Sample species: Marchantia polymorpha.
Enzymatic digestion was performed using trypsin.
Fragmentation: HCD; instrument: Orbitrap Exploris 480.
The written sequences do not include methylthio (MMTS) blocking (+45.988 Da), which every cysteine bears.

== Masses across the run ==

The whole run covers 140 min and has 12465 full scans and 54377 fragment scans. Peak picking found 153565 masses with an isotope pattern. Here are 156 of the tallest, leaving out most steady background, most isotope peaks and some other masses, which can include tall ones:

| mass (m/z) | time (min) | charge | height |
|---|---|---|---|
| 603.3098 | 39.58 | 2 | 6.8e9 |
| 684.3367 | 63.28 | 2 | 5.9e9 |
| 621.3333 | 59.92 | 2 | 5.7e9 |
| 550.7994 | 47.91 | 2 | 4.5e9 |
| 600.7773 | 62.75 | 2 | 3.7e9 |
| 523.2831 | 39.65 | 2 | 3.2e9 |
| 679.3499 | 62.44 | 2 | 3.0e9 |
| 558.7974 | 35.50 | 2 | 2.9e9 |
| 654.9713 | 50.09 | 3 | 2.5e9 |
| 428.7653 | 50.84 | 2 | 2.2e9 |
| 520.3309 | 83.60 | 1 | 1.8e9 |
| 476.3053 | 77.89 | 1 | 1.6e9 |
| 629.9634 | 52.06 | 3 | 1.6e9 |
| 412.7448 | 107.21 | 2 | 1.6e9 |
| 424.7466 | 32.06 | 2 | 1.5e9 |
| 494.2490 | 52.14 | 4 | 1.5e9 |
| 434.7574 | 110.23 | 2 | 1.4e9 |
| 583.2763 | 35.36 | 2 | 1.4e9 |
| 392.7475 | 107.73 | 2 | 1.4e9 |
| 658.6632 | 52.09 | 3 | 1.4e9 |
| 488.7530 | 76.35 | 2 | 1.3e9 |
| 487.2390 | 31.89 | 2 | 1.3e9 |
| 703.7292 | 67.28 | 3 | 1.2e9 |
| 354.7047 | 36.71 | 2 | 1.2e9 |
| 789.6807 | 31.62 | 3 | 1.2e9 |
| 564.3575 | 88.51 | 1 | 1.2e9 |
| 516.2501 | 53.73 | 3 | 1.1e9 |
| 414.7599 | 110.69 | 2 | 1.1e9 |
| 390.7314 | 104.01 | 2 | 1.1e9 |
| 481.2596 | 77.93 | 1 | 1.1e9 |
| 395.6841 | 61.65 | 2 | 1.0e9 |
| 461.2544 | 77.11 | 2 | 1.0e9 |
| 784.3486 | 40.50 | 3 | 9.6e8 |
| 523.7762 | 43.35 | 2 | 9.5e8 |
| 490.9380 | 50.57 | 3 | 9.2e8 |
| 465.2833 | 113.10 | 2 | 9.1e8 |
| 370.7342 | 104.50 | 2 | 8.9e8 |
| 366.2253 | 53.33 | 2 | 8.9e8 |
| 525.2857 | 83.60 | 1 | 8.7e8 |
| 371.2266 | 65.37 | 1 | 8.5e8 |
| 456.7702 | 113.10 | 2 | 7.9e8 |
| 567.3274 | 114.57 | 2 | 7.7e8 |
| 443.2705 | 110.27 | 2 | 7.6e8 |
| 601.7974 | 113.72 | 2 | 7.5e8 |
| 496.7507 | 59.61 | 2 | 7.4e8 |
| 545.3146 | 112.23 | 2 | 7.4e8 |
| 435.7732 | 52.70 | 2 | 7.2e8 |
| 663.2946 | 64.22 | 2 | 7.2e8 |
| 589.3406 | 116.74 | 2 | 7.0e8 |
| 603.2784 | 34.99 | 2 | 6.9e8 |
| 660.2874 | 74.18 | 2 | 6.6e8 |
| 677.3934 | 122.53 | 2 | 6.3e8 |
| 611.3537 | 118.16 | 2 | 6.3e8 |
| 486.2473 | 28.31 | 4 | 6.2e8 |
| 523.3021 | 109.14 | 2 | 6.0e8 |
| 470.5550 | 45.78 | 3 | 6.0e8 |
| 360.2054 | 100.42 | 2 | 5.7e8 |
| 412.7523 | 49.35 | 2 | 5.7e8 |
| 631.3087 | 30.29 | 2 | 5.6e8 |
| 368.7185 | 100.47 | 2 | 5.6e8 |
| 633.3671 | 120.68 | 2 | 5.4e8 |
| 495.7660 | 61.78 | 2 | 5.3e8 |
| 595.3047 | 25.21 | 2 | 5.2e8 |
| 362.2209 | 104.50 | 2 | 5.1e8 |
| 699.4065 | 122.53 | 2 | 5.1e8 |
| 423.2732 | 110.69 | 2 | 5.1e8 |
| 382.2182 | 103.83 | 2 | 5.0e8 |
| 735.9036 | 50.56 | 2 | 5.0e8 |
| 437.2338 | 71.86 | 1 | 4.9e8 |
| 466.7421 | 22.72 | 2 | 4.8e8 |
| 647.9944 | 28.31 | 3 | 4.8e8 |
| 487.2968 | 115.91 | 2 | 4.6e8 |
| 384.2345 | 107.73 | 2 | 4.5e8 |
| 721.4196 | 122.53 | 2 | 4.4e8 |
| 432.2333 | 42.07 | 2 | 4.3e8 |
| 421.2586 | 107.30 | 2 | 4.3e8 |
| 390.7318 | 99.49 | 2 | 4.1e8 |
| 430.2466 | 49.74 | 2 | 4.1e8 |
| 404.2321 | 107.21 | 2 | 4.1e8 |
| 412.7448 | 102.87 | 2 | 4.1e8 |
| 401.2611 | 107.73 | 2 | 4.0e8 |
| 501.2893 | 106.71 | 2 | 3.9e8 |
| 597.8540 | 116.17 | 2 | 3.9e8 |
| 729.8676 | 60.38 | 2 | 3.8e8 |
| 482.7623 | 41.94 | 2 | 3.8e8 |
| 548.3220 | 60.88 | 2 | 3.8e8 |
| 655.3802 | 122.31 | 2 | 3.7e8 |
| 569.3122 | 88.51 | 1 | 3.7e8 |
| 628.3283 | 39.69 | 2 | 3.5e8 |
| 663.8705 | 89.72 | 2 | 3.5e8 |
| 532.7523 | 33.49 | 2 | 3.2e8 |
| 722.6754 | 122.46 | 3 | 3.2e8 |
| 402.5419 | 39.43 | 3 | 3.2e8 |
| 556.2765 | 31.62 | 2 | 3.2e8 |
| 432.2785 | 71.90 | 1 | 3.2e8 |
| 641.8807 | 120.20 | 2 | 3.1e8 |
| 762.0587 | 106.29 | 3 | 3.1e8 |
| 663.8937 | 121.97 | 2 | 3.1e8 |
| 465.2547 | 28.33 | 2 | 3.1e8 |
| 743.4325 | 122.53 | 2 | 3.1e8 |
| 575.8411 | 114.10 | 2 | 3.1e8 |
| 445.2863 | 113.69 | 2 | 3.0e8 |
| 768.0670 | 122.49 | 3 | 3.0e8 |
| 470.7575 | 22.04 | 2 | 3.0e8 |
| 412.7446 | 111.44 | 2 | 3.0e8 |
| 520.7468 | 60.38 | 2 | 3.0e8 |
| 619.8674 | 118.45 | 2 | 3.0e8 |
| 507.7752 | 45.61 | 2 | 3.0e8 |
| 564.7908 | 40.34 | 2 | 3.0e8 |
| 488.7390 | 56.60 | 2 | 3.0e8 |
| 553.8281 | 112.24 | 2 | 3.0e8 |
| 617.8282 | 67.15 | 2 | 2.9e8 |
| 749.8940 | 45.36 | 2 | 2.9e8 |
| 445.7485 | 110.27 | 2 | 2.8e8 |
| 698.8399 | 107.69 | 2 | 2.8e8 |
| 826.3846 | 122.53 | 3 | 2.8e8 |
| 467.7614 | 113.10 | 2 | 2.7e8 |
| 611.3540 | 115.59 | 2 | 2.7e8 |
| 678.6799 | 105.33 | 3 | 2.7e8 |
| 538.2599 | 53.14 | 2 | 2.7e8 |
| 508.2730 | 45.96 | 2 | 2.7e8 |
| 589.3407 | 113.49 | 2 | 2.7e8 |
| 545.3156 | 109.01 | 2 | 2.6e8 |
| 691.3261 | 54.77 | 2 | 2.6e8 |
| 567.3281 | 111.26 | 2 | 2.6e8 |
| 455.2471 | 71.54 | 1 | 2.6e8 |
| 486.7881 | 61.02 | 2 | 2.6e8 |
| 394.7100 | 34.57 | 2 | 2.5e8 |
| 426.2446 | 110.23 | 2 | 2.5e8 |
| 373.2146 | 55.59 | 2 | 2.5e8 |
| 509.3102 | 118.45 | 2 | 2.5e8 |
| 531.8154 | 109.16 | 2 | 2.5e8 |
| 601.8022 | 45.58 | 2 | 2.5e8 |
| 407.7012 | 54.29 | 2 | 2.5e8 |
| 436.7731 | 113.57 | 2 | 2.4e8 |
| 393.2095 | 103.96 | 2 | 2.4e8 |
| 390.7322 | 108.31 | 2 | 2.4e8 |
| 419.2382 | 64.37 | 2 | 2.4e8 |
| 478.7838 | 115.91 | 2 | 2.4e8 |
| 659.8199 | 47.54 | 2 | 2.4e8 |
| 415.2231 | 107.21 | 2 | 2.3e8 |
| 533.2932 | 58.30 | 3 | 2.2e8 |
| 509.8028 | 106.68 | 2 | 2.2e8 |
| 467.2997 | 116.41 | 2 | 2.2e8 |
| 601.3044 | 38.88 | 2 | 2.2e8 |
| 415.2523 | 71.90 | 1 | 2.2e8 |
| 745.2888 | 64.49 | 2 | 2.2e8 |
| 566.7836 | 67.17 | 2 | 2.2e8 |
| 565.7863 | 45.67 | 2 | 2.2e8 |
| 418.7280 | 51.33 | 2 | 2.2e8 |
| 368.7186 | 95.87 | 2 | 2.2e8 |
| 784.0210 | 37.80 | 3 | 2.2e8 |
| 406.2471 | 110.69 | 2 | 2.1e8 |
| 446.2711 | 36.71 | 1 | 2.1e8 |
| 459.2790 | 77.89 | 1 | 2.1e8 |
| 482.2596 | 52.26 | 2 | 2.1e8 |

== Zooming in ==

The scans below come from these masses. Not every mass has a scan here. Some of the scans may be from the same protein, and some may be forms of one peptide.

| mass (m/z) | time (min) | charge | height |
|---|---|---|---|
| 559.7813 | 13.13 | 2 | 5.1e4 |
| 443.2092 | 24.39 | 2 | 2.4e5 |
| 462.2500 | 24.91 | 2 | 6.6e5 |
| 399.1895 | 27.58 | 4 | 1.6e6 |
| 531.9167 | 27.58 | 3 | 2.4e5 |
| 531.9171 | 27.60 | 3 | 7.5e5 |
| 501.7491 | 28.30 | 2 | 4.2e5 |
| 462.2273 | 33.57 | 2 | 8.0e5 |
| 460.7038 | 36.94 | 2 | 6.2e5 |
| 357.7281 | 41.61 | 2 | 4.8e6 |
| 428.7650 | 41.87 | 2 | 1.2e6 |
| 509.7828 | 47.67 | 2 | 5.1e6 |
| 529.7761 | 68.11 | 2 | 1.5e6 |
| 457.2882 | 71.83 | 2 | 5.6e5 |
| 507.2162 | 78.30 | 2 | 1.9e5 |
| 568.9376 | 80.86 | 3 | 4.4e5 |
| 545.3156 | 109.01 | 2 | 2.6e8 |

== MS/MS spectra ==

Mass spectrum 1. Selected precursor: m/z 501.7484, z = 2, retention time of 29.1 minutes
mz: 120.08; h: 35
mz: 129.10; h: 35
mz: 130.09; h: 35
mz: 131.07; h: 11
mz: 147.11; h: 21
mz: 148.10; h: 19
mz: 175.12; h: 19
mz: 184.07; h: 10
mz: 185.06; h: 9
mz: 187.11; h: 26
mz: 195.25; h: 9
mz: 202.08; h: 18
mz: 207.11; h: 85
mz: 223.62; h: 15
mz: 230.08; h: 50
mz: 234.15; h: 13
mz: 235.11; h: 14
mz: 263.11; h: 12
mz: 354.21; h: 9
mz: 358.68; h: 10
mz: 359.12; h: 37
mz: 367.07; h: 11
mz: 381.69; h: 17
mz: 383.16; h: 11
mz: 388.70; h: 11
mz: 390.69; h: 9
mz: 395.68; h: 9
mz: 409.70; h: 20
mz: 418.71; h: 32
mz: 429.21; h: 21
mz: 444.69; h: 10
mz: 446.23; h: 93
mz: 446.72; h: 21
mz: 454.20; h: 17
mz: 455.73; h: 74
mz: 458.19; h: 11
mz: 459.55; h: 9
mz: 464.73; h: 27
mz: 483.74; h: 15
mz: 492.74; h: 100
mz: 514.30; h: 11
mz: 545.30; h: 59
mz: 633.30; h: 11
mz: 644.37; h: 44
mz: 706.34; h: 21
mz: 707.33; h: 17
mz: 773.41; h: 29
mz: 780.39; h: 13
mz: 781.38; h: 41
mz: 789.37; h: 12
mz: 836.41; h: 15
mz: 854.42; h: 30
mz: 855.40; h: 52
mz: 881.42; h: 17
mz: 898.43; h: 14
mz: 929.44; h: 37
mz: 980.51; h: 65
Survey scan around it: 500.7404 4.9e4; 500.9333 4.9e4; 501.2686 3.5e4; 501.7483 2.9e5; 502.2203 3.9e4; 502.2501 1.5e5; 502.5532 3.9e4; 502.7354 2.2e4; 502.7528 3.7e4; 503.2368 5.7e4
Peptide call: NDEVVPSSR
Estimated probability: 60%
Not ruled out: other 40%
From: Cyclin-like domain-containing protein (AXG93_1154s1310, A0A176WRD5), if the peptide is right
Annotation: 175.12 y(1), 446.23 y(4), 223.62 y(4)²⁺, 545.30 y(5), 644.37 y(6), 773.41 y(7), 230.08 b(2), 359.12 b(3), 458.19 b(4), 429.21 y(4)-NH3, 202.08 a(2), 492.74 prec-H2O²⁺

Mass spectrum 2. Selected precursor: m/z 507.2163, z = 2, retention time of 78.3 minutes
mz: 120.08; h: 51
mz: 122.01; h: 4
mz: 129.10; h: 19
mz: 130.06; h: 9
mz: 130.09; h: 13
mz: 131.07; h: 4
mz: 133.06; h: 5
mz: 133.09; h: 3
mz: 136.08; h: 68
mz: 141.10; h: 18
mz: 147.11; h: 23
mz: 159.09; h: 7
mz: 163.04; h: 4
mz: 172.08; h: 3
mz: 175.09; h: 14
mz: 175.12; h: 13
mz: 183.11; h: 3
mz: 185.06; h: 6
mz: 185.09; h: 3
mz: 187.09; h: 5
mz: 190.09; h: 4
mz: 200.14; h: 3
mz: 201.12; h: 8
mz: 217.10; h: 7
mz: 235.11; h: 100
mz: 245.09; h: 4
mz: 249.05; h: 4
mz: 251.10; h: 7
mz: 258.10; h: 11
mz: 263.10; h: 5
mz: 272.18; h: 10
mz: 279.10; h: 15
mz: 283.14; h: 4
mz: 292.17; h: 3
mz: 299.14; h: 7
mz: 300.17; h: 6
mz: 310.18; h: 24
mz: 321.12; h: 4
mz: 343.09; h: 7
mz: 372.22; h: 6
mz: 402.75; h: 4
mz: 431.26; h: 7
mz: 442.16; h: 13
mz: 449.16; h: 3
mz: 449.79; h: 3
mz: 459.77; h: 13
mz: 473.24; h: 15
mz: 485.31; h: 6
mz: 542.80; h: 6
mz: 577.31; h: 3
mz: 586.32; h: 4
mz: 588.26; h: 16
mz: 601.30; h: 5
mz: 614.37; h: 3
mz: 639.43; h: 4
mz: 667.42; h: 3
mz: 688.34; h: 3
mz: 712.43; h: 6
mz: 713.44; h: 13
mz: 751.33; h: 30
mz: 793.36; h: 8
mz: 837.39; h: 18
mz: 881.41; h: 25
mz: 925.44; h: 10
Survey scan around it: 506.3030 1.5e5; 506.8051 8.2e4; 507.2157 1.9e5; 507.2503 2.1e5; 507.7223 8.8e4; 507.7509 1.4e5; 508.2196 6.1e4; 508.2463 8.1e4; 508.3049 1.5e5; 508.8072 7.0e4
Peptide call: DFYDYYK
Estimated probability: 98%
Not ruled out: none
From: glutamate synthase (ferredoxin) (AXG93_3217s1470, A0A176VWF3)
Annotation: 147.11 y(1), 310.18 y(2), 473.24 y(3), 588.26 y(4), 751.33 y(5), 263.10 b(2), 129.10 y(1)-H2O, 130.09 y(1)-NH3, 292.17 y(2)-H2O, 245.09 b(2)-H2O, 235.11 a(2), 251.10 internal YD-CO, 279.10 internal YD, 442.16 internal YDY, 120.08 Imm-F, 136.08 Imm-Y

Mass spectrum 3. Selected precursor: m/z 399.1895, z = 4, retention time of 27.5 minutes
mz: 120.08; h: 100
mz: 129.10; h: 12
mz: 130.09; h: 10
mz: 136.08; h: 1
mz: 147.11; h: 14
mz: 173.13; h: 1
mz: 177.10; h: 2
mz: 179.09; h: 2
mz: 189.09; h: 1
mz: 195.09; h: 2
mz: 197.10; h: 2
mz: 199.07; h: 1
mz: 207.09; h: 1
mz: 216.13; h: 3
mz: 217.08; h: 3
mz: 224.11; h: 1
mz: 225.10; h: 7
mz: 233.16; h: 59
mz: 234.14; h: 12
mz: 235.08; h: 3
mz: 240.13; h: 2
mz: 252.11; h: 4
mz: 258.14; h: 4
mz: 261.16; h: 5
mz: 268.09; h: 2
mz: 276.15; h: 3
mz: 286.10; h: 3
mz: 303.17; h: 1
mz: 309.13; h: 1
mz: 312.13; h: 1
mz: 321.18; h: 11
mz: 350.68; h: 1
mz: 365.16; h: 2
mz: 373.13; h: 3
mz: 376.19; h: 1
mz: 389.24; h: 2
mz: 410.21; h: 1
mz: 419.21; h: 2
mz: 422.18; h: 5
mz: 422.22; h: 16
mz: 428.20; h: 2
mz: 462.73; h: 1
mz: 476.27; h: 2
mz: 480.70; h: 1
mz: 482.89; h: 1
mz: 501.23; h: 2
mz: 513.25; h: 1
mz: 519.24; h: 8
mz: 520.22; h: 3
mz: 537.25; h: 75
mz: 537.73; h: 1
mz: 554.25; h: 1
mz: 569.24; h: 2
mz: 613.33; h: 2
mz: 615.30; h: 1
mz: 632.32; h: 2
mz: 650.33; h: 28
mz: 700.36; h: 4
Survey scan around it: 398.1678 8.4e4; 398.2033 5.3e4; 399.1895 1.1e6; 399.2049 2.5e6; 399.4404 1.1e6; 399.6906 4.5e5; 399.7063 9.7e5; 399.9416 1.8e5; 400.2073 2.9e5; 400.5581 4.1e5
Peptide call: [+42.0106]-ANHGFTSHSHSLEK
Estimated probability: 99%
Not ruled out: none
From: phosphoenolpyruvate carboxylase (AXG93_2442s1010, A0A176VE82)
Annotation: 147.11 y(1), 276.15 y(2), 389.24 y(3), 476.27 y(4), 613.33 y(5), 700.36 y(6), 350.68 y(6)²⁺, 419.21 y(7)²⁺, 462.73 y(8)²⁺, 513.25 y(9)²⁺, 615.30 y(11)²⁺, 365.16 b(3), 422.18 b(4), 569.24 b(5), 129.10 y(1)-H2O, 130.09 y(1)-NH3, 258.14 y(2)-H2O, 410.21 y(7)-H2O²⁺, 309.13 internal NHG, 312.13 internal SHS, 120.08 Imm-F

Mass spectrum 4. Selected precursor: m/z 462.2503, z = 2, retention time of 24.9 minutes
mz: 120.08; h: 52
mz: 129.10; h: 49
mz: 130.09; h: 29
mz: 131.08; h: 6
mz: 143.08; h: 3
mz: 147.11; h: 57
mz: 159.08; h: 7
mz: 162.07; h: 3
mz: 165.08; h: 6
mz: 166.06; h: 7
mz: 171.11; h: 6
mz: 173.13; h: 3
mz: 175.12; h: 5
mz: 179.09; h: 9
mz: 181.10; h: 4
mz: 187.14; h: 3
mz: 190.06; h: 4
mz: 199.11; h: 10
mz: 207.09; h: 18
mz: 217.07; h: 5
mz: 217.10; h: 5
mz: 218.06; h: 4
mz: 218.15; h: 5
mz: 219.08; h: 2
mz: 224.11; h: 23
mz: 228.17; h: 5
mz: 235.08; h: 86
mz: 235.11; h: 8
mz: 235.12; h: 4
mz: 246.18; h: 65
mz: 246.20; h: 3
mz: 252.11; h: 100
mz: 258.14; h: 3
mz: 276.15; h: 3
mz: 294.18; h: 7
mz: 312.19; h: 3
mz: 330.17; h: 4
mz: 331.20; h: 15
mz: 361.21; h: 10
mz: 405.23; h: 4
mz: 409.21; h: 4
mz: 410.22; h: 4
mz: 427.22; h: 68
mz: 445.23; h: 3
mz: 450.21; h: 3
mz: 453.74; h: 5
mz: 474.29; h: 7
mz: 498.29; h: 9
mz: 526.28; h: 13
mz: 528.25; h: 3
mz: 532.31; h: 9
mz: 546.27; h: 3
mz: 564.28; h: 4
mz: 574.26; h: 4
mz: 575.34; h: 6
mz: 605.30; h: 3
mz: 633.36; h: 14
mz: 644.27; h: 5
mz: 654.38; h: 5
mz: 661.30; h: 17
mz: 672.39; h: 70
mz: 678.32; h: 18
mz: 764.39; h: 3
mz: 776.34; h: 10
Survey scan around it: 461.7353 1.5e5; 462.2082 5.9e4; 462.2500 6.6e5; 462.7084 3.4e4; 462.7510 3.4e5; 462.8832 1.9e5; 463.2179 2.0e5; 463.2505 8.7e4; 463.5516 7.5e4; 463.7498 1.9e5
Peptide call: NHPTLDVK
Estimated probability: 99%
Not ruled out: none
From: glutamate synthase (ferredoxin) (AXG93_3217s1470, A0A176VWF3)
Annotation: 147.11 y(1), 246.18 y(2), 361.21 y(3), 474.29 y(4), 575.34 y(5), 672.39 y(6), 405.23 y(7)²⁺, 252.11 b(2), 450.21 b(4), 678.32 b(6), 129.10 y(1)-H2O, 130.09 y(1)-NH3, 228.17 y(2)-H2O, 654.38 y(6)-H2O, 235.08 b(2)-NH3, 217.10 b(4)-NH3²⁺, 546.27 b(5)-NH3, 224.11 a(2), 453.74 prec-NH3²⁺, 171.11 internal PT-CO, 181.10 internal PT-H2O, 199.11 internal PT, 235.12 internal HP, 294.18 internal PTL-H2O, 312.19 internal PTL, 330.17 internal TLD, 427.22 internal PTLD, 526.28 internal PTLDV

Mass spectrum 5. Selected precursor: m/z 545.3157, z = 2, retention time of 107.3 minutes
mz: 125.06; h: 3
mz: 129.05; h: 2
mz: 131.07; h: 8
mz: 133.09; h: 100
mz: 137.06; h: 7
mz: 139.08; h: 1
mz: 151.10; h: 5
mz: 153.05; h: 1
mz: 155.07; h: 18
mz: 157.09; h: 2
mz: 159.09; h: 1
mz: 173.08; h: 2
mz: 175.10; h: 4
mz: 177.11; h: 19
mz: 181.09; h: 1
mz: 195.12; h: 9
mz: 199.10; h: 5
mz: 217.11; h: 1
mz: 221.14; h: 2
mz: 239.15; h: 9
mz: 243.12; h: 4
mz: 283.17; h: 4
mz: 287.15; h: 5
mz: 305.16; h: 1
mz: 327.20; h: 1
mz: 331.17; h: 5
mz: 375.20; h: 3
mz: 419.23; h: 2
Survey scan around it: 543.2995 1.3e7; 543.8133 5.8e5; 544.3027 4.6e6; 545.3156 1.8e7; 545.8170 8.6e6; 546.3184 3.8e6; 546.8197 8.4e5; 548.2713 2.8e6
Peptide call: unassigned

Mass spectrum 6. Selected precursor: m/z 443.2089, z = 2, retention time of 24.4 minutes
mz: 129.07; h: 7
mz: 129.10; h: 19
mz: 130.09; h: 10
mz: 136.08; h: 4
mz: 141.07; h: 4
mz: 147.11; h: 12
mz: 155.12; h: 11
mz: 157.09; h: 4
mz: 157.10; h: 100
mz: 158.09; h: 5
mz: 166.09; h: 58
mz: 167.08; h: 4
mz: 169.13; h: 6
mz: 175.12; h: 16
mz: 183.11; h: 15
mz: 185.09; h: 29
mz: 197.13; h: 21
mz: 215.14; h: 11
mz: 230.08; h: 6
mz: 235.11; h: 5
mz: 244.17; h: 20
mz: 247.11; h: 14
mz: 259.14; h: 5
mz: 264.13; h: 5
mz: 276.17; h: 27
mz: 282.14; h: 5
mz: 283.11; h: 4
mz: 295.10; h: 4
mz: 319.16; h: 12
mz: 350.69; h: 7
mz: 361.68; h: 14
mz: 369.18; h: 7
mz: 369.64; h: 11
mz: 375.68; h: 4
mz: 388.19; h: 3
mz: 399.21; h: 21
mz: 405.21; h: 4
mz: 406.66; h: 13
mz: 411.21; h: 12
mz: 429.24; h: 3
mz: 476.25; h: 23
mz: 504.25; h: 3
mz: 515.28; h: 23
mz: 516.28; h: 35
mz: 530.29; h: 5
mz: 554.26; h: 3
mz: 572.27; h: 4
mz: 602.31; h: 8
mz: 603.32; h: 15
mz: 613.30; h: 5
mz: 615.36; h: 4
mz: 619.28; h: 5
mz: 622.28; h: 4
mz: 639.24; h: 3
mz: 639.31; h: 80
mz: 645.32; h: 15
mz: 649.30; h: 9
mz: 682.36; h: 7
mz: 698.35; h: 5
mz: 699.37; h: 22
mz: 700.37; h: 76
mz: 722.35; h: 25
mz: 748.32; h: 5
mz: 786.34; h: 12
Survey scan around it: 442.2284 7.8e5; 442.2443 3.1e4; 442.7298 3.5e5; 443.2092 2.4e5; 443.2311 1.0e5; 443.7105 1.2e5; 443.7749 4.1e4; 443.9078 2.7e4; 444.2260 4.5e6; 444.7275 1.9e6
Peptide call: VM[+15.9949]YAETR
Estimated probability: 99%
Not ruled out: none
From: phosphoenolpyruvate carboxylase (AXG93_2442s1010, A0A176VE82)
Annotation: 175.12 y(1), 276.17 y(2), 405.21 y(3), 476.25 y(4), 639.31 y(5), 786.34 y(6), 247.11 b(2), 158.09 y(1)-NH3, 259.14 y(2)-NH3, 622.28 y(5)-NH3, 722.35 y(6)-CH4SO, 183.11 b(2)-CH4SO, 411.21 prec-CH4SO²⁺, 136.08 Imm-Y
Further peaks fit a co-eluting peptide: SPPSPVGDK [z=2] - 147.11 y(1), 185.09 b(2), 282.14 b(3), 319.16 y(3), 369.18 b(4), 515.28 y(5), 602.31 y(6), 699.37 y(7)

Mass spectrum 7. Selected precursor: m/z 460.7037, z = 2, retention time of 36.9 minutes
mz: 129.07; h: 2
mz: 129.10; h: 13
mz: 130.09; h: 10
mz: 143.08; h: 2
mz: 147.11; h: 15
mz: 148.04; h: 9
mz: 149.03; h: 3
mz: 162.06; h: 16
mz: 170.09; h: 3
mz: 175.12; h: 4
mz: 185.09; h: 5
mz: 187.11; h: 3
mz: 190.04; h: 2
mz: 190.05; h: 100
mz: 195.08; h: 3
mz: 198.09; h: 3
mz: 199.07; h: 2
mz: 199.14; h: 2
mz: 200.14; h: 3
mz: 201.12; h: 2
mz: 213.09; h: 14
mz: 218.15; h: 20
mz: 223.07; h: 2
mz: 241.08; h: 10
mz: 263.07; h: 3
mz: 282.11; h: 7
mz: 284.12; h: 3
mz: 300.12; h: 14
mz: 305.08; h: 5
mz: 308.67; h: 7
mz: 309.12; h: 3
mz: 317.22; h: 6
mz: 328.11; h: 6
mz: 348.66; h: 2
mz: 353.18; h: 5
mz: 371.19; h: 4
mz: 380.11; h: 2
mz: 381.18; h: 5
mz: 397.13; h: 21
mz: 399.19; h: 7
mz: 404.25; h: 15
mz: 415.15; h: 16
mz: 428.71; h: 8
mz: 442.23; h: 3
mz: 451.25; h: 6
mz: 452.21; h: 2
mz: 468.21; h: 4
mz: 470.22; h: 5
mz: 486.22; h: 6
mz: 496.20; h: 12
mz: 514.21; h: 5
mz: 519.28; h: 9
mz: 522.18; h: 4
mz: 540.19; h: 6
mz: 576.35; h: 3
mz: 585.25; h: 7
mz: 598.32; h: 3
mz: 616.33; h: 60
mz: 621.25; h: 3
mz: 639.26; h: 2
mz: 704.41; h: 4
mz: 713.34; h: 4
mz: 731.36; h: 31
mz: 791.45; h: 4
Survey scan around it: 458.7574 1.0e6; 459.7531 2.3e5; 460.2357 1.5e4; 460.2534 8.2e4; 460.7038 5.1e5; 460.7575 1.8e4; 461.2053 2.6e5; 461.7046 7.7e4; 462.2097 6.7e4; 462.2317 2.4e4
Peptide call: [+42.0106]-M[+15.9949]DPDSVAK
Estimated probability: 99%
Not ruled out: none
From: NTF2 domain-containing protein (AXG93_3893s1140, A0A176WD17)
Annotation: 147.11 y(1), 218.15 y(2), 317.22 y(3), 404.25 y(4), 519.28 y(5), 616.33 y(6), 308.67 y(6)²⁺, 731.36 y(7), 190.05 b(1), 305.08 b(2), 129.10 y(1)-H2O, 130.09 y(1)-NH3, 200.14 y(2)-H2O, 201.12 y(2)-NH3, 598.32 y(6)-H2O, 713.34 y(7)-H2O, 241.08 b(2)-CH4SO, 540.19 b(5)-CH4SO, 639.26 b(6)-CH4SO, 162.06 a(1), 428.71 prec-CH4SO²⁺, 185.09 internal DP-CO, 187.11 internal SV, 213.09 internal DP, 282.11 internal PDS-H2O, 300.12 internal PDS, 328.11 internal DPD, 399.19 internal PDSV, 415.15 internal DPDS, 470.22 internal PDSVA

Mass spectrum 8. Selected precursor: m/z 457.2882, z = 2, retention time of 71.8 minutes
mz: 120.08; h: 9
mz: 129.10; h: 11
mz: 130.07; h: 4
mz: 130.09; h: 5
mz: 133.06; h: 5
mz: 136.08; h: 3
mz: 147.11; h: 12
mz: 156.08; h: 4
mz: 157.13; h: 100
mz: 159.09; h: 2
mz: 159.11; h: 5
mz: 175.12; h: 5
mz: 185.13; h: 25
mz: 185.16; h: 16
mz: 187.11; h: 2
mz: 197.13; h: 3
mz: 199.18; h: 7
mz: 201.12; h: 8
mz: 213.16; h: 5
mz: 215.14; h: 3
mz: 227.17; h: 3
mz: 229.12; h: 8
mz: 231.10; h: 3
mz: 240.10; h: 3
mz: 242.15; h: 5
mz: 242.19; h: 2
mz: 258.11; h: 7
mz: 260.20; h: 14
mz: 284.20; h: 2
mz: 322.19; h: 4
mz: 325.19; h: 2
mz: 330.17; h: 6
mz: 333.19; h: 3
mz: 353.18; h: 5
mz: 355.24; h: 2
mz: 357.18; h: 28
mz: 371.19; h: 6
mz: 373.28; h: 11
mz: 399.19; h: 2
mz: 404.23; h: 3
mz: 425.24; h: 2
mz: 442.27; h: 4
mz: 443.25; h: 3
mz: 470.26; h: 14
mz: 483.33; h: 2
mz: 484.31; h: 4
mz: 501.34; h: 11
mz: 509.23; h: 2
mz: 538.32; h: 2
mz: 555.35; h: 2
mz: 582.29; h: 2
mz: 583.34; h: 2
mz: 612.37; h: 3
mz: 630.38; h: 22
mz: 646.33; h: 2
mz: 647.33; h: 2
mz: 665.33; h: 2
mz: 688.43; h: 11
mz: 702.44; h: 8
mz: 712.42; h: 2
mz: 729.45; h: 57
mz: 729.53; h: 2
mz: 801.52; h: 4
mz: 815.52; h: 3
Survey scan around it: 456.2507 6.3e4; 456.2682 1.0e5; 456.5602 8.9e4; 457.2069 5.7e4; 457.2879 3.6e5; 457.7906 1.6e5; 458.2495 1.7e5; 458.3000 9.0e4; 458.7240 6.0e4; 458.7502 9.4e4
Peptide call: AIVEQLLK
Estimated probability: 99%
Not ruled out: none
From: DUF7792 domain-containing protein (AXG93_812s1000, A0A176VZH1)
Annotation: 147.11 y(1), 260.20 y(2), 373.28 y(3), 501.34 y(4), 630.38 y(5), 729.45 y(6), 185.13 b(2), 284.20 b(3), 129.10 y(1)-H2O, 130.09 y(1)-NH3, 242.19 y(2)-H2O, 483.33 y(4)-H2O, 484.31 y(4)-NH3, 612.37 y(5)-H2O, 712.42 y(6)-NH3, 157.13 a(2), 185.16 internal IV-CO, 199.18 internal LL-CO, 201.12 internal VE-CO, 213.16 internal IV, 227.17 internal LL, 229.12 internal VE, 240.10 internal EQ-H2O, 242.15 internal QL, 258.11 internal EQ, 353.18 internal EQL-H2O, 355.24 internal QLL, 357.18 internal VEQ, 371.19 internal EQL, 470.26 internal IVEQ

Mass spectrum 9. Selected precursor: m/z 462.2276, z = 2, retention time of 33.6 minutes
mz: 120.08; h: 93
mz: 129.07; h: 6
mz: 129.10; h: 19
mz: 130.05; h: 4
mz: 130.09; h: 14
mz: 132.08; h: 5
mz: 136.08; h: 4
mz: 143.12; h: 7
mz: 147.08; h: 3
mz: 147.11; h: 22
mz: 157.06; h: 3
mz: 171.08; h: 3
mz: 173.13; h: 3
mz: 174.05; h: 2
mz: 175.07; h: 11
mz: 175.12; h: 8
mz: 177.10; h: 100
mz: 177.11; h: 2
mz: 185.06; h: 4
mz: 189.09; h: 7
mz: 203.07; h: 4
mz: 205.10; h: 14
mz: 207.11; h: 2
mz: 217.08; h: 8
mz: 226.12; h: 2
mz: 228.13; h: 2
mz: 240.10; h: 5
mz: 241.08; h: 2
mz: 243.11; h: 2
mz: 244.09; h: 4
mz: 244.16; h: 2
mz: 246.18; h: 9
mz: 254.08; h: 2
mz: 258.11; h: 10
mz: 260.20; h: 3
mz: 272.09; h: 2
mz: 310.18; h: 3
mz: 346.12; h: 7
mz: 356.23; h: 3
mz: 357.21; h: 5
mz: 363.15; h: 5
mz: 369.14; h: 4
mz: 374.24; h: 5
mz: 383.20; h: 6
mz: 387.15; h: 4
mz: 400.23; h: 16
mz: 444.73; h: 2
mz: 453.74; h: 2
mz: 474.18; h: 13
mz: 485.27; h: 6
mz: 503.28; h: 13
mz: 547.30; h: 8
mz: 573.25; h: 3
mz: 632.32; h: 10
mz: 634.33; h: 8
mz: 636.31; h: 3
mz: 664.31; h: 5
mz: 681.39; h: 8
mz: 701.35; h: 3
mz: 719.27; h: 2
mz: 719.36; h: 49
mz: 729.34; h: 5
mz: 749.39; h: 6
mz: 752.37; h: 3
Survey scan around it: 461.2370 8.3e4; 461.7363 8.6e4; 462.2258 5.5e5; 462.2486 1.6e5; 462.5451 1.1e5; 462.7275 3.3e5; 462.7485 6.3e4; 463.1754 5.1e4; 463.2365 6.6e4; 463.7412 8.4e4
Peptide call: GFSEEQVK
Estimated probability: 95%
Not ruled out: none
From: glutamate synthase (ferredoxin) (AXG93_3217s1470, A0A176VWF3)
Annotation: 147.11 y(1), 246.18 y(2), 374.24 y(3), 503.28 y(4), 632.32 y(5), 719.36 y(6), 205.10 b(2), 129.10 y(1)-H2O, 130.09 y(1)-NH3, 356.23 y(3)-H2O, 357.21 y(3)-NH3, 485.27 y(4)-H2O, 701.35 y(6)-H2O, 177.10 a(2), 189.09 internal SE-CO, 217.08 internal SE, 228.13 internal QV, 240.10 internal EQ-H2O, 258.11 internal EQ, 346.12 internal SEE, 369.14 internal EEQ-H2O, 387.15 internal EEQ, 474.18 internal SEEQ, 120.08 Imm-F

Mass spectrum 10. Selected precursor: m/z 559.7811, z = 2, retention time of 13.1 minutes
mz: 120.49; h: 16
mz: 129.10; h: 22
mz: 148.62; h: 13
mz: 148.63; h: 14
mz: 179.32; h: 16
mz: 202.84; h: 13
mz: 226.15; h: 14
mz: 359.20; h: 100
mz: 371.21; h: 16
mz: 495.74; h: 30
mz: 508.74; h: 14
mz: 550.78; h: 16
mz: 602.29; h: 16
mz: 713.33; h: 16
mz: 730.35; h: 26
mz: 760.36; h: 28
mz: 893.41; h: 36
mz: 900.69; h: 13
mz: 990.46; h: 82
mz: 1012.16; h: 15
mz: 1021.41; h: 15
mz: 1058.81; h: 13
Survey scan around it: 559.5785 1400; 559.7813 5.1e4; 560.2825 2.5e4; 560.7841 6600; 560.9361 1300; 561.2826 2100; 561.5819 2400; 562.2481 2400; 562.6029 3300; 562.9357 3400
Peptide call: KPYQQDPSR
Estimated probability: 99%
Not ruled out: none
From: DUF7792 domain-containing protein (AXG93_812s1000, A0A176VZH1)
Annotation: 359.20 y(3), 602.29 y(5), 730.35 y(6), 893.41 y(7), 990.46 y(8), 495.74 y(8)²⁺, 226.15 b(2), 760.36 b(6), 713.33 y(6)-NH3, 371.21 b(3)-H2O, 550.78 prec-H2O²⁺

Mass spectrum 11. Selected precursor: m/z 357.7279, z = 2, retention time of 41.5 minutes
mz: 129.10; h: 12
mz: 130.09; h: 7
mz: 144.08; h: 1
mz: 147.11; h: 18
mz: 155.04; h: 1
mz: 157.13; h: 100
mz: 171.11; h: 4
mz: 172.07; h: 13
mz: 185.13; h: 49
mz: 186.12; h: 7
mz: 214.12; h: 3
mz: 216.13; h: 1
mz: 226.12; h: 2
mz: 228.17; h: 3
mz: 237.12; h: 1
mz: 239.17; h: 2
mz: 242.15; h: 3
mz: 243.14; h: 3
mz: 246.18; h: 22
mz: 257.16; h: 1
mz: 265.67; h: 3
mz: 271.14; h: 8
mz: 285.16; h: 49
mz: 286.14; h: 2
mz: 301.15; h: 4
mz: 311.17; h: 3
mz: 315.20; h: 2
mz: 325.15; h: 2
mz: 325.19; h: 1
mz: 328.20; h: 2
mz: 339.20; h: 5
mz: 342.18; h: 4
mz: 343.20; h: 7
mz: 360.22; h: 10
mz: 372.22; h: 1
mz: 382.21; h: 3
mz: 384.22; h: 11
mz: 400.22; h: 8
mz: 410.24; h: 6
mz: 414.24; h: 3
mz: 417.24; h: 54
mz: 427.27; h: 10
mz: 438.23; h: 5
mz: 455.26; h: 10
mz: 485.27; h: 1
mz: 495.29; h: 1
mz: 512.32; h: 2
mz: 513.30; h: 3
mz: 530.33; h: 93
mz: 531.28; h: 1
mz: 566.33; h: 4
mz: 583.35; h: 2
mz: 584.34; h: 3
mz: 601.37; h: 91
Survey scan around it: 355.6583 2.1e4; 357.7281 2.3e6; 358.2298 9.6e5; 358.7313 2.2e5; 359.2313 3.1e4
Peptide call: LALGNVK
Estimated probability: 99%
Not ruled out: none
From: DUF7792 domain-containing protein (AXG93_812s1000, A0A176VZH1)
Annotation: 147.11 y(1), 246.18 y(2), 360.22 y(3), 417.24 y(4), 530.33 y(5), 265.67 y(5)²⁺, 601.37 y(6), 185.13 b(2), 129.10 y(1)-H2O, 130.09 y(1)-NH3, 228.17 y(2)-H2O, 343.20 y(3)-NH3, 400.22 y(4)-NH3, 513.30 y(5)-NH3, 584.34 y(6)-NH3, 157.13 a(2), 144.08 internal GN-CO, 171.11 internal LG, 172.07 internal GN, 186.12 internal NV-CO, 214.12 internal NV, 242.15 internal ALG, 271.14 internal GNV, 285.16 internal LGN, 384.22 internal LGNV

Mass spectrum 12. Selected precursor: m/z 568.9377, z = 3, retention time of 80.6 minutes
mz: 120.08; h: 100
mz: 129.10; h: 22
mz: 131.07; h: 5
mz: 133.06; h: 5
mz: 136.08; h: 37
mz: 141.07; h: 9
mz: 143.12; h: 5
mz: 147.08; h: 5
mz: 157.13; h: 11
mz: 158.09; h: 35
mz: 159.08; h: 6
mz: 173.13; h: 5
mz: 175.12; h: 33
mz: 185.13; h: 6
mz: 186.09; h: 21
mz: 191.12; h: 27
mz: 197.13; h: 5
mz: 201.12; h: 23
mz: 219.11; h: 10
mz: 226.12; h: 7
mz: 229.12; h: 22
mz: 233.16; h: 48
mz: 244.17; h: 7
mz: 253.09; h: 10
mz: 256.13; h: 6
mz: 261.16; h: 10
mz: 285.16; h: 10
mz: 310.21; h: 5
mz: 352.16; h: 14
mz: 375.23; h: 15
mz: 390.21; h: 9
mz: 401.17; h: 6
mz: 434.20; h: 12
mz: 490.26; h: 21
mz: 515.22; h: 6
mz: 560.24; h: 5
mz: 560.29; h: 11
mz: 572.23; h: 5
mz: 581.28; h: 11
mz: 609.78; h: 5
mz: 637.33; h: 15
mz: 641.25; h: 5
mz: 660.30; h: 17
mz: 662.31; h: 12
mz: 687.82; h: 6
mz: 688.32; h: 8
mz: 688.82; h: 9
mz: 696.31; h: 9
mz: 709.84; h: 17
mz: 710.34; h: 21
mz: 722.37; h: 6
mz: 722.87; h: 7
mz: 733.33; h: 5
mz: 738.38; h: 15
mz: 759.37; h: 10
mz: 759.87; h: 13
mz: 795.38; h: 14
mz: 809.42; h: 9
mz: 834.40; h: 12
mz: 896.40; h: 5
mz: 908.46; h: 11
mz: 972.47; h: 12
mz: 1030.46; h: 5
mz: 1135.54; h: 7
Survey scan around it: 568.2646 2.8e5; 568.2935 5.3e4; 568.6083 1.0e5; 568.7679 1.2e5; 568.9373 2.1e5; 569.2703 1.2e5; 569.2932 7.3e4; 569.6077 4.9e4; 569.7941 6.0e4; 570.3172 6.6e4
Peptide call: AFVDHYYATFDTVR
Estimated probability: 99%
Not ruled out: none
From: NTF2 domain-containing protein (AXG93_3893s1140, A0A176WD17)
Annotation: 175.12 y(1), 375.23 y(3), 490.26 y(4), 637.33 y(5), 738.38 y(6), 809.42 y(7), 972.47 y(8), 1135.54 y(9), 219.11 b(2), 733.33 b(6), 896.40 b(7), 158.09 y(1)-NH3, 191.12 a(2), 173.13 internal TV-CO, 201.12 internal TV, 253.09 internal DH, 352.16 internal VDH, 515.22 internal VDHY, 120.08 Imm-F, 136.08 Imm-Y

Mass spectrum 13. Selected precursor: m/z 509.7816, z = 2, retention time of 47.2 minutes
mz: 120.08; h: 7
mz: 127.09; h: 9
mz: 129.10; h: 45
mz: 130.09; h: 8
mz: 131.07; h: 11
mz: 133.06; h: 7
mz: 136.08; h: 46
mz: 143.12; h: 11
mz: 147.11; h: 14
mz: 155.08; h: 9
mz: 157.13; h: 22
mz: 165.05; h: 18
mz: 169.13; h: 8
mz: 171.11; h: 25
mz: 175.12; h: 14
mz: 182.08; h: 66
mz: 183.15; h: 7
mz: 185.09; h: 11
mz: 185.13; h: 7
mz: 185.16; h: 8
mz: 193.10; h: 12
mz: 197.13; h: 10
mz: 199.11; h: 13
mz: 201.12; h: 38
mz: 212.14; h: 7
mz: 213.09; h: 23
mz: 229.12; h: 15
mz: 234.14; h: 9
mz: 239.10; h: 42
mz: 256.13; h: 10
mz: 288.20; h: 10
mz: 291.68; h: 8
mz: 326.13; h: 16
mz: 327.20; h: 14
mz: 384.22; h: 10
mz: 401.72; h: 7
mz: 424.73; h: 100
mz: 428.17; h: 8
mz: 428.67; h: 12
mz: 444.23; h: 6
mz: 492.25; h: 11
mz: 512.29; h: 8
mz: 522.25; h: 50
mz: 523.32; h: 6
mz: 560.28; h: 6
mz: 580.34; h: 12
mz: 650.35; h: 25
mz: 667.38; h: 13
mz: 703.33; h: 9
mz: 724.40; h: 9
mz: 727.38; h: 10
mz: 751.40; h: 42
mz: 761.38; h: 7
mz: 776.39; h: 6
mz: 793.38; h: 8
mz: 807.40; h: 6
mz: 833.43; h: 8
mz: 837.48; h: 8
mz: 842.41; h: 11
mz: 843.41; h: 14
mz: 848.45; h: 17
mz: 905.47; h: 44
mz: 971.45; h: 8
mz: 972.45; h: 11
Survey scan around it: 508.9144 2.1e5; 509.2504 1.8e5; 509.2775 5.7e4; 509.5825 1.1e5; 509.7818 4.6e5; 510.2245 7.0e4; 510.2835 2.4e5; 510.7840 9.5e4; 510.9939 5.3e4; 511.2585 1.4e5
Peptide call: LGPTKPVSGY
Estimated probability: 99%
Not ruled out: none
From: DUF7792 domain-containing protein (AXG93_812s1000, A0A176VZH1)
Annotation: 182.08 y(1), 239.10 y(2), 326.13 y(3), 522.25 y(5), 650.35 y(6), 751.40 y(7), 848.45 y(8), 424.73 y(8)²⁺, 905.47 y(9), 171.11 b(2), 837.48 b(9), 444.23 y(9)-H2O²⁺, 143.12 a(2), 127.09 internal GP-CO, 155.08 internal GP, 169.13 internal PV-CO, 197.13 internal PV, 199.11 internal PT, 256.13 internal GPT, 327.20 internal PTK, 384.22 internal GPTK, 523.32 internal PTKPV, 136.08 Imm-Y

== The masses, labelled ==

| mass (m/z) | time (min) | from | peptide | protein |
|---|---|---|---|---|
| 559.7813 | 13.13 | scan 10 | KPYQQDPSR | DUF7792 domain-containing protein (A0A176VZH1) |
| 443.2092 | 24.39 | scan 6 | VM[+15.9949]YAETR | phosphoenolpyruvate carboxylase (A0A176VE82) |
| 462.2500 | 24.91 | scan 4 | NHPTLDVK | glutamate synthase (ferredoxin) (A0A176VWF3) |
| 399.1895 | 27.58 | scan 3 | [+42.0106]-ANHGFTSHSHSLEK | phosphoenolpyruvate carboxylase (A0A176VE82) |
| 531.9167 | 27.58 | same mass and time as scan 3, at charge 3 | [+42.0106]-ANHGFTSHSHSLEK | phosphoenolpyruvate carboxylase (A0A176VE82) |
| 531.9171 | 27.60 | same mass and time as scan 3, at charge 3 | [+42.0106]-ANHGFTSHSHSLEK | phosphoenolpyruvate carboxylase (A0A176VE82) |
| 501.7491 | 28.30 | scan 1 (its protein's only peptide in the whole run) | NDEVVPSSR (uncertain) | Cyclin-like domain-containing protein (A0A176WRD5), if the peptide is right (rests on one peptide) |
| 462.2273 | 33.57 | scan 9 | GFSEEQVK | glutamate synthase (ferredoxin) (A0A176VWF3) |
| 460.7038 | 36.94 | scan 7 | [+42.0106]-M[+15.9949]DPDSVAK | NTF2 domain-containing protein (A0A176WD17) |
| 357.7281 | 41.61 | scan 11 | LALGNVK | DUF7792 domain-containing protein (A0A176VZH1) |
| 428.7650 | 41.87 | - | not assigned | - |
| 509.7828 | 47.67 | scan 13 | LGPTKPVSGY | DUF7792 domain-containing protein (A0A176VZH1) |
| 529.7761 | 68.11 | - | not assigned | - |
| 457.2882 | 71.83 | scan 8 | AIVEQLLK | DUF7792 domain-containing protein (A0A176VZH1) |
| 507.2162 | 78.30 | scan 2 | DFYDYYK | glutamate synthase (ferredoxin) (A0A176VWF3) |
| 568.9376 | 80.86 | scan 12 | AFVDHYYATFDTVR | NTF2 domain-containing protein (A0A176WD17) |
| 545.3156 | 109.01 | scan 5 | probably a PEG-type polymer or detergent, in a series 44.026 Da apart in neutral mass | - |

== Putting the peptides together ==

- Scans 2, 4 and 9: 3 peptides of glutamate synthase (ferredoxin) (AXG93_3217s1470, A0A176VWF3). These scans cover residues 432-439, 445-451 and 903-910 of its 1641 residues.
- Scans 3 and 6: 2 peptides of phosphoenolpyruvate carboxylase (AXG93_2442s1010, A0A176VE82). These scans cover residues 262-275 and 1126-1132 of its 1279 residues.
- Scans 7 and 12: 2 peptides of NTF2 domain-containing protein (AXG93_3893s1140, A0A176WD17). These scans cover residues 120-141 of its 235 residues.
- Scans 8, 10, 11 and 13: 4 peptides of DUF7792 domain-containing protein (AXG93_812s1000, A0A176VZH1). These scans cover residues 383-401, 463-469 and 529-536 of its 699 residues.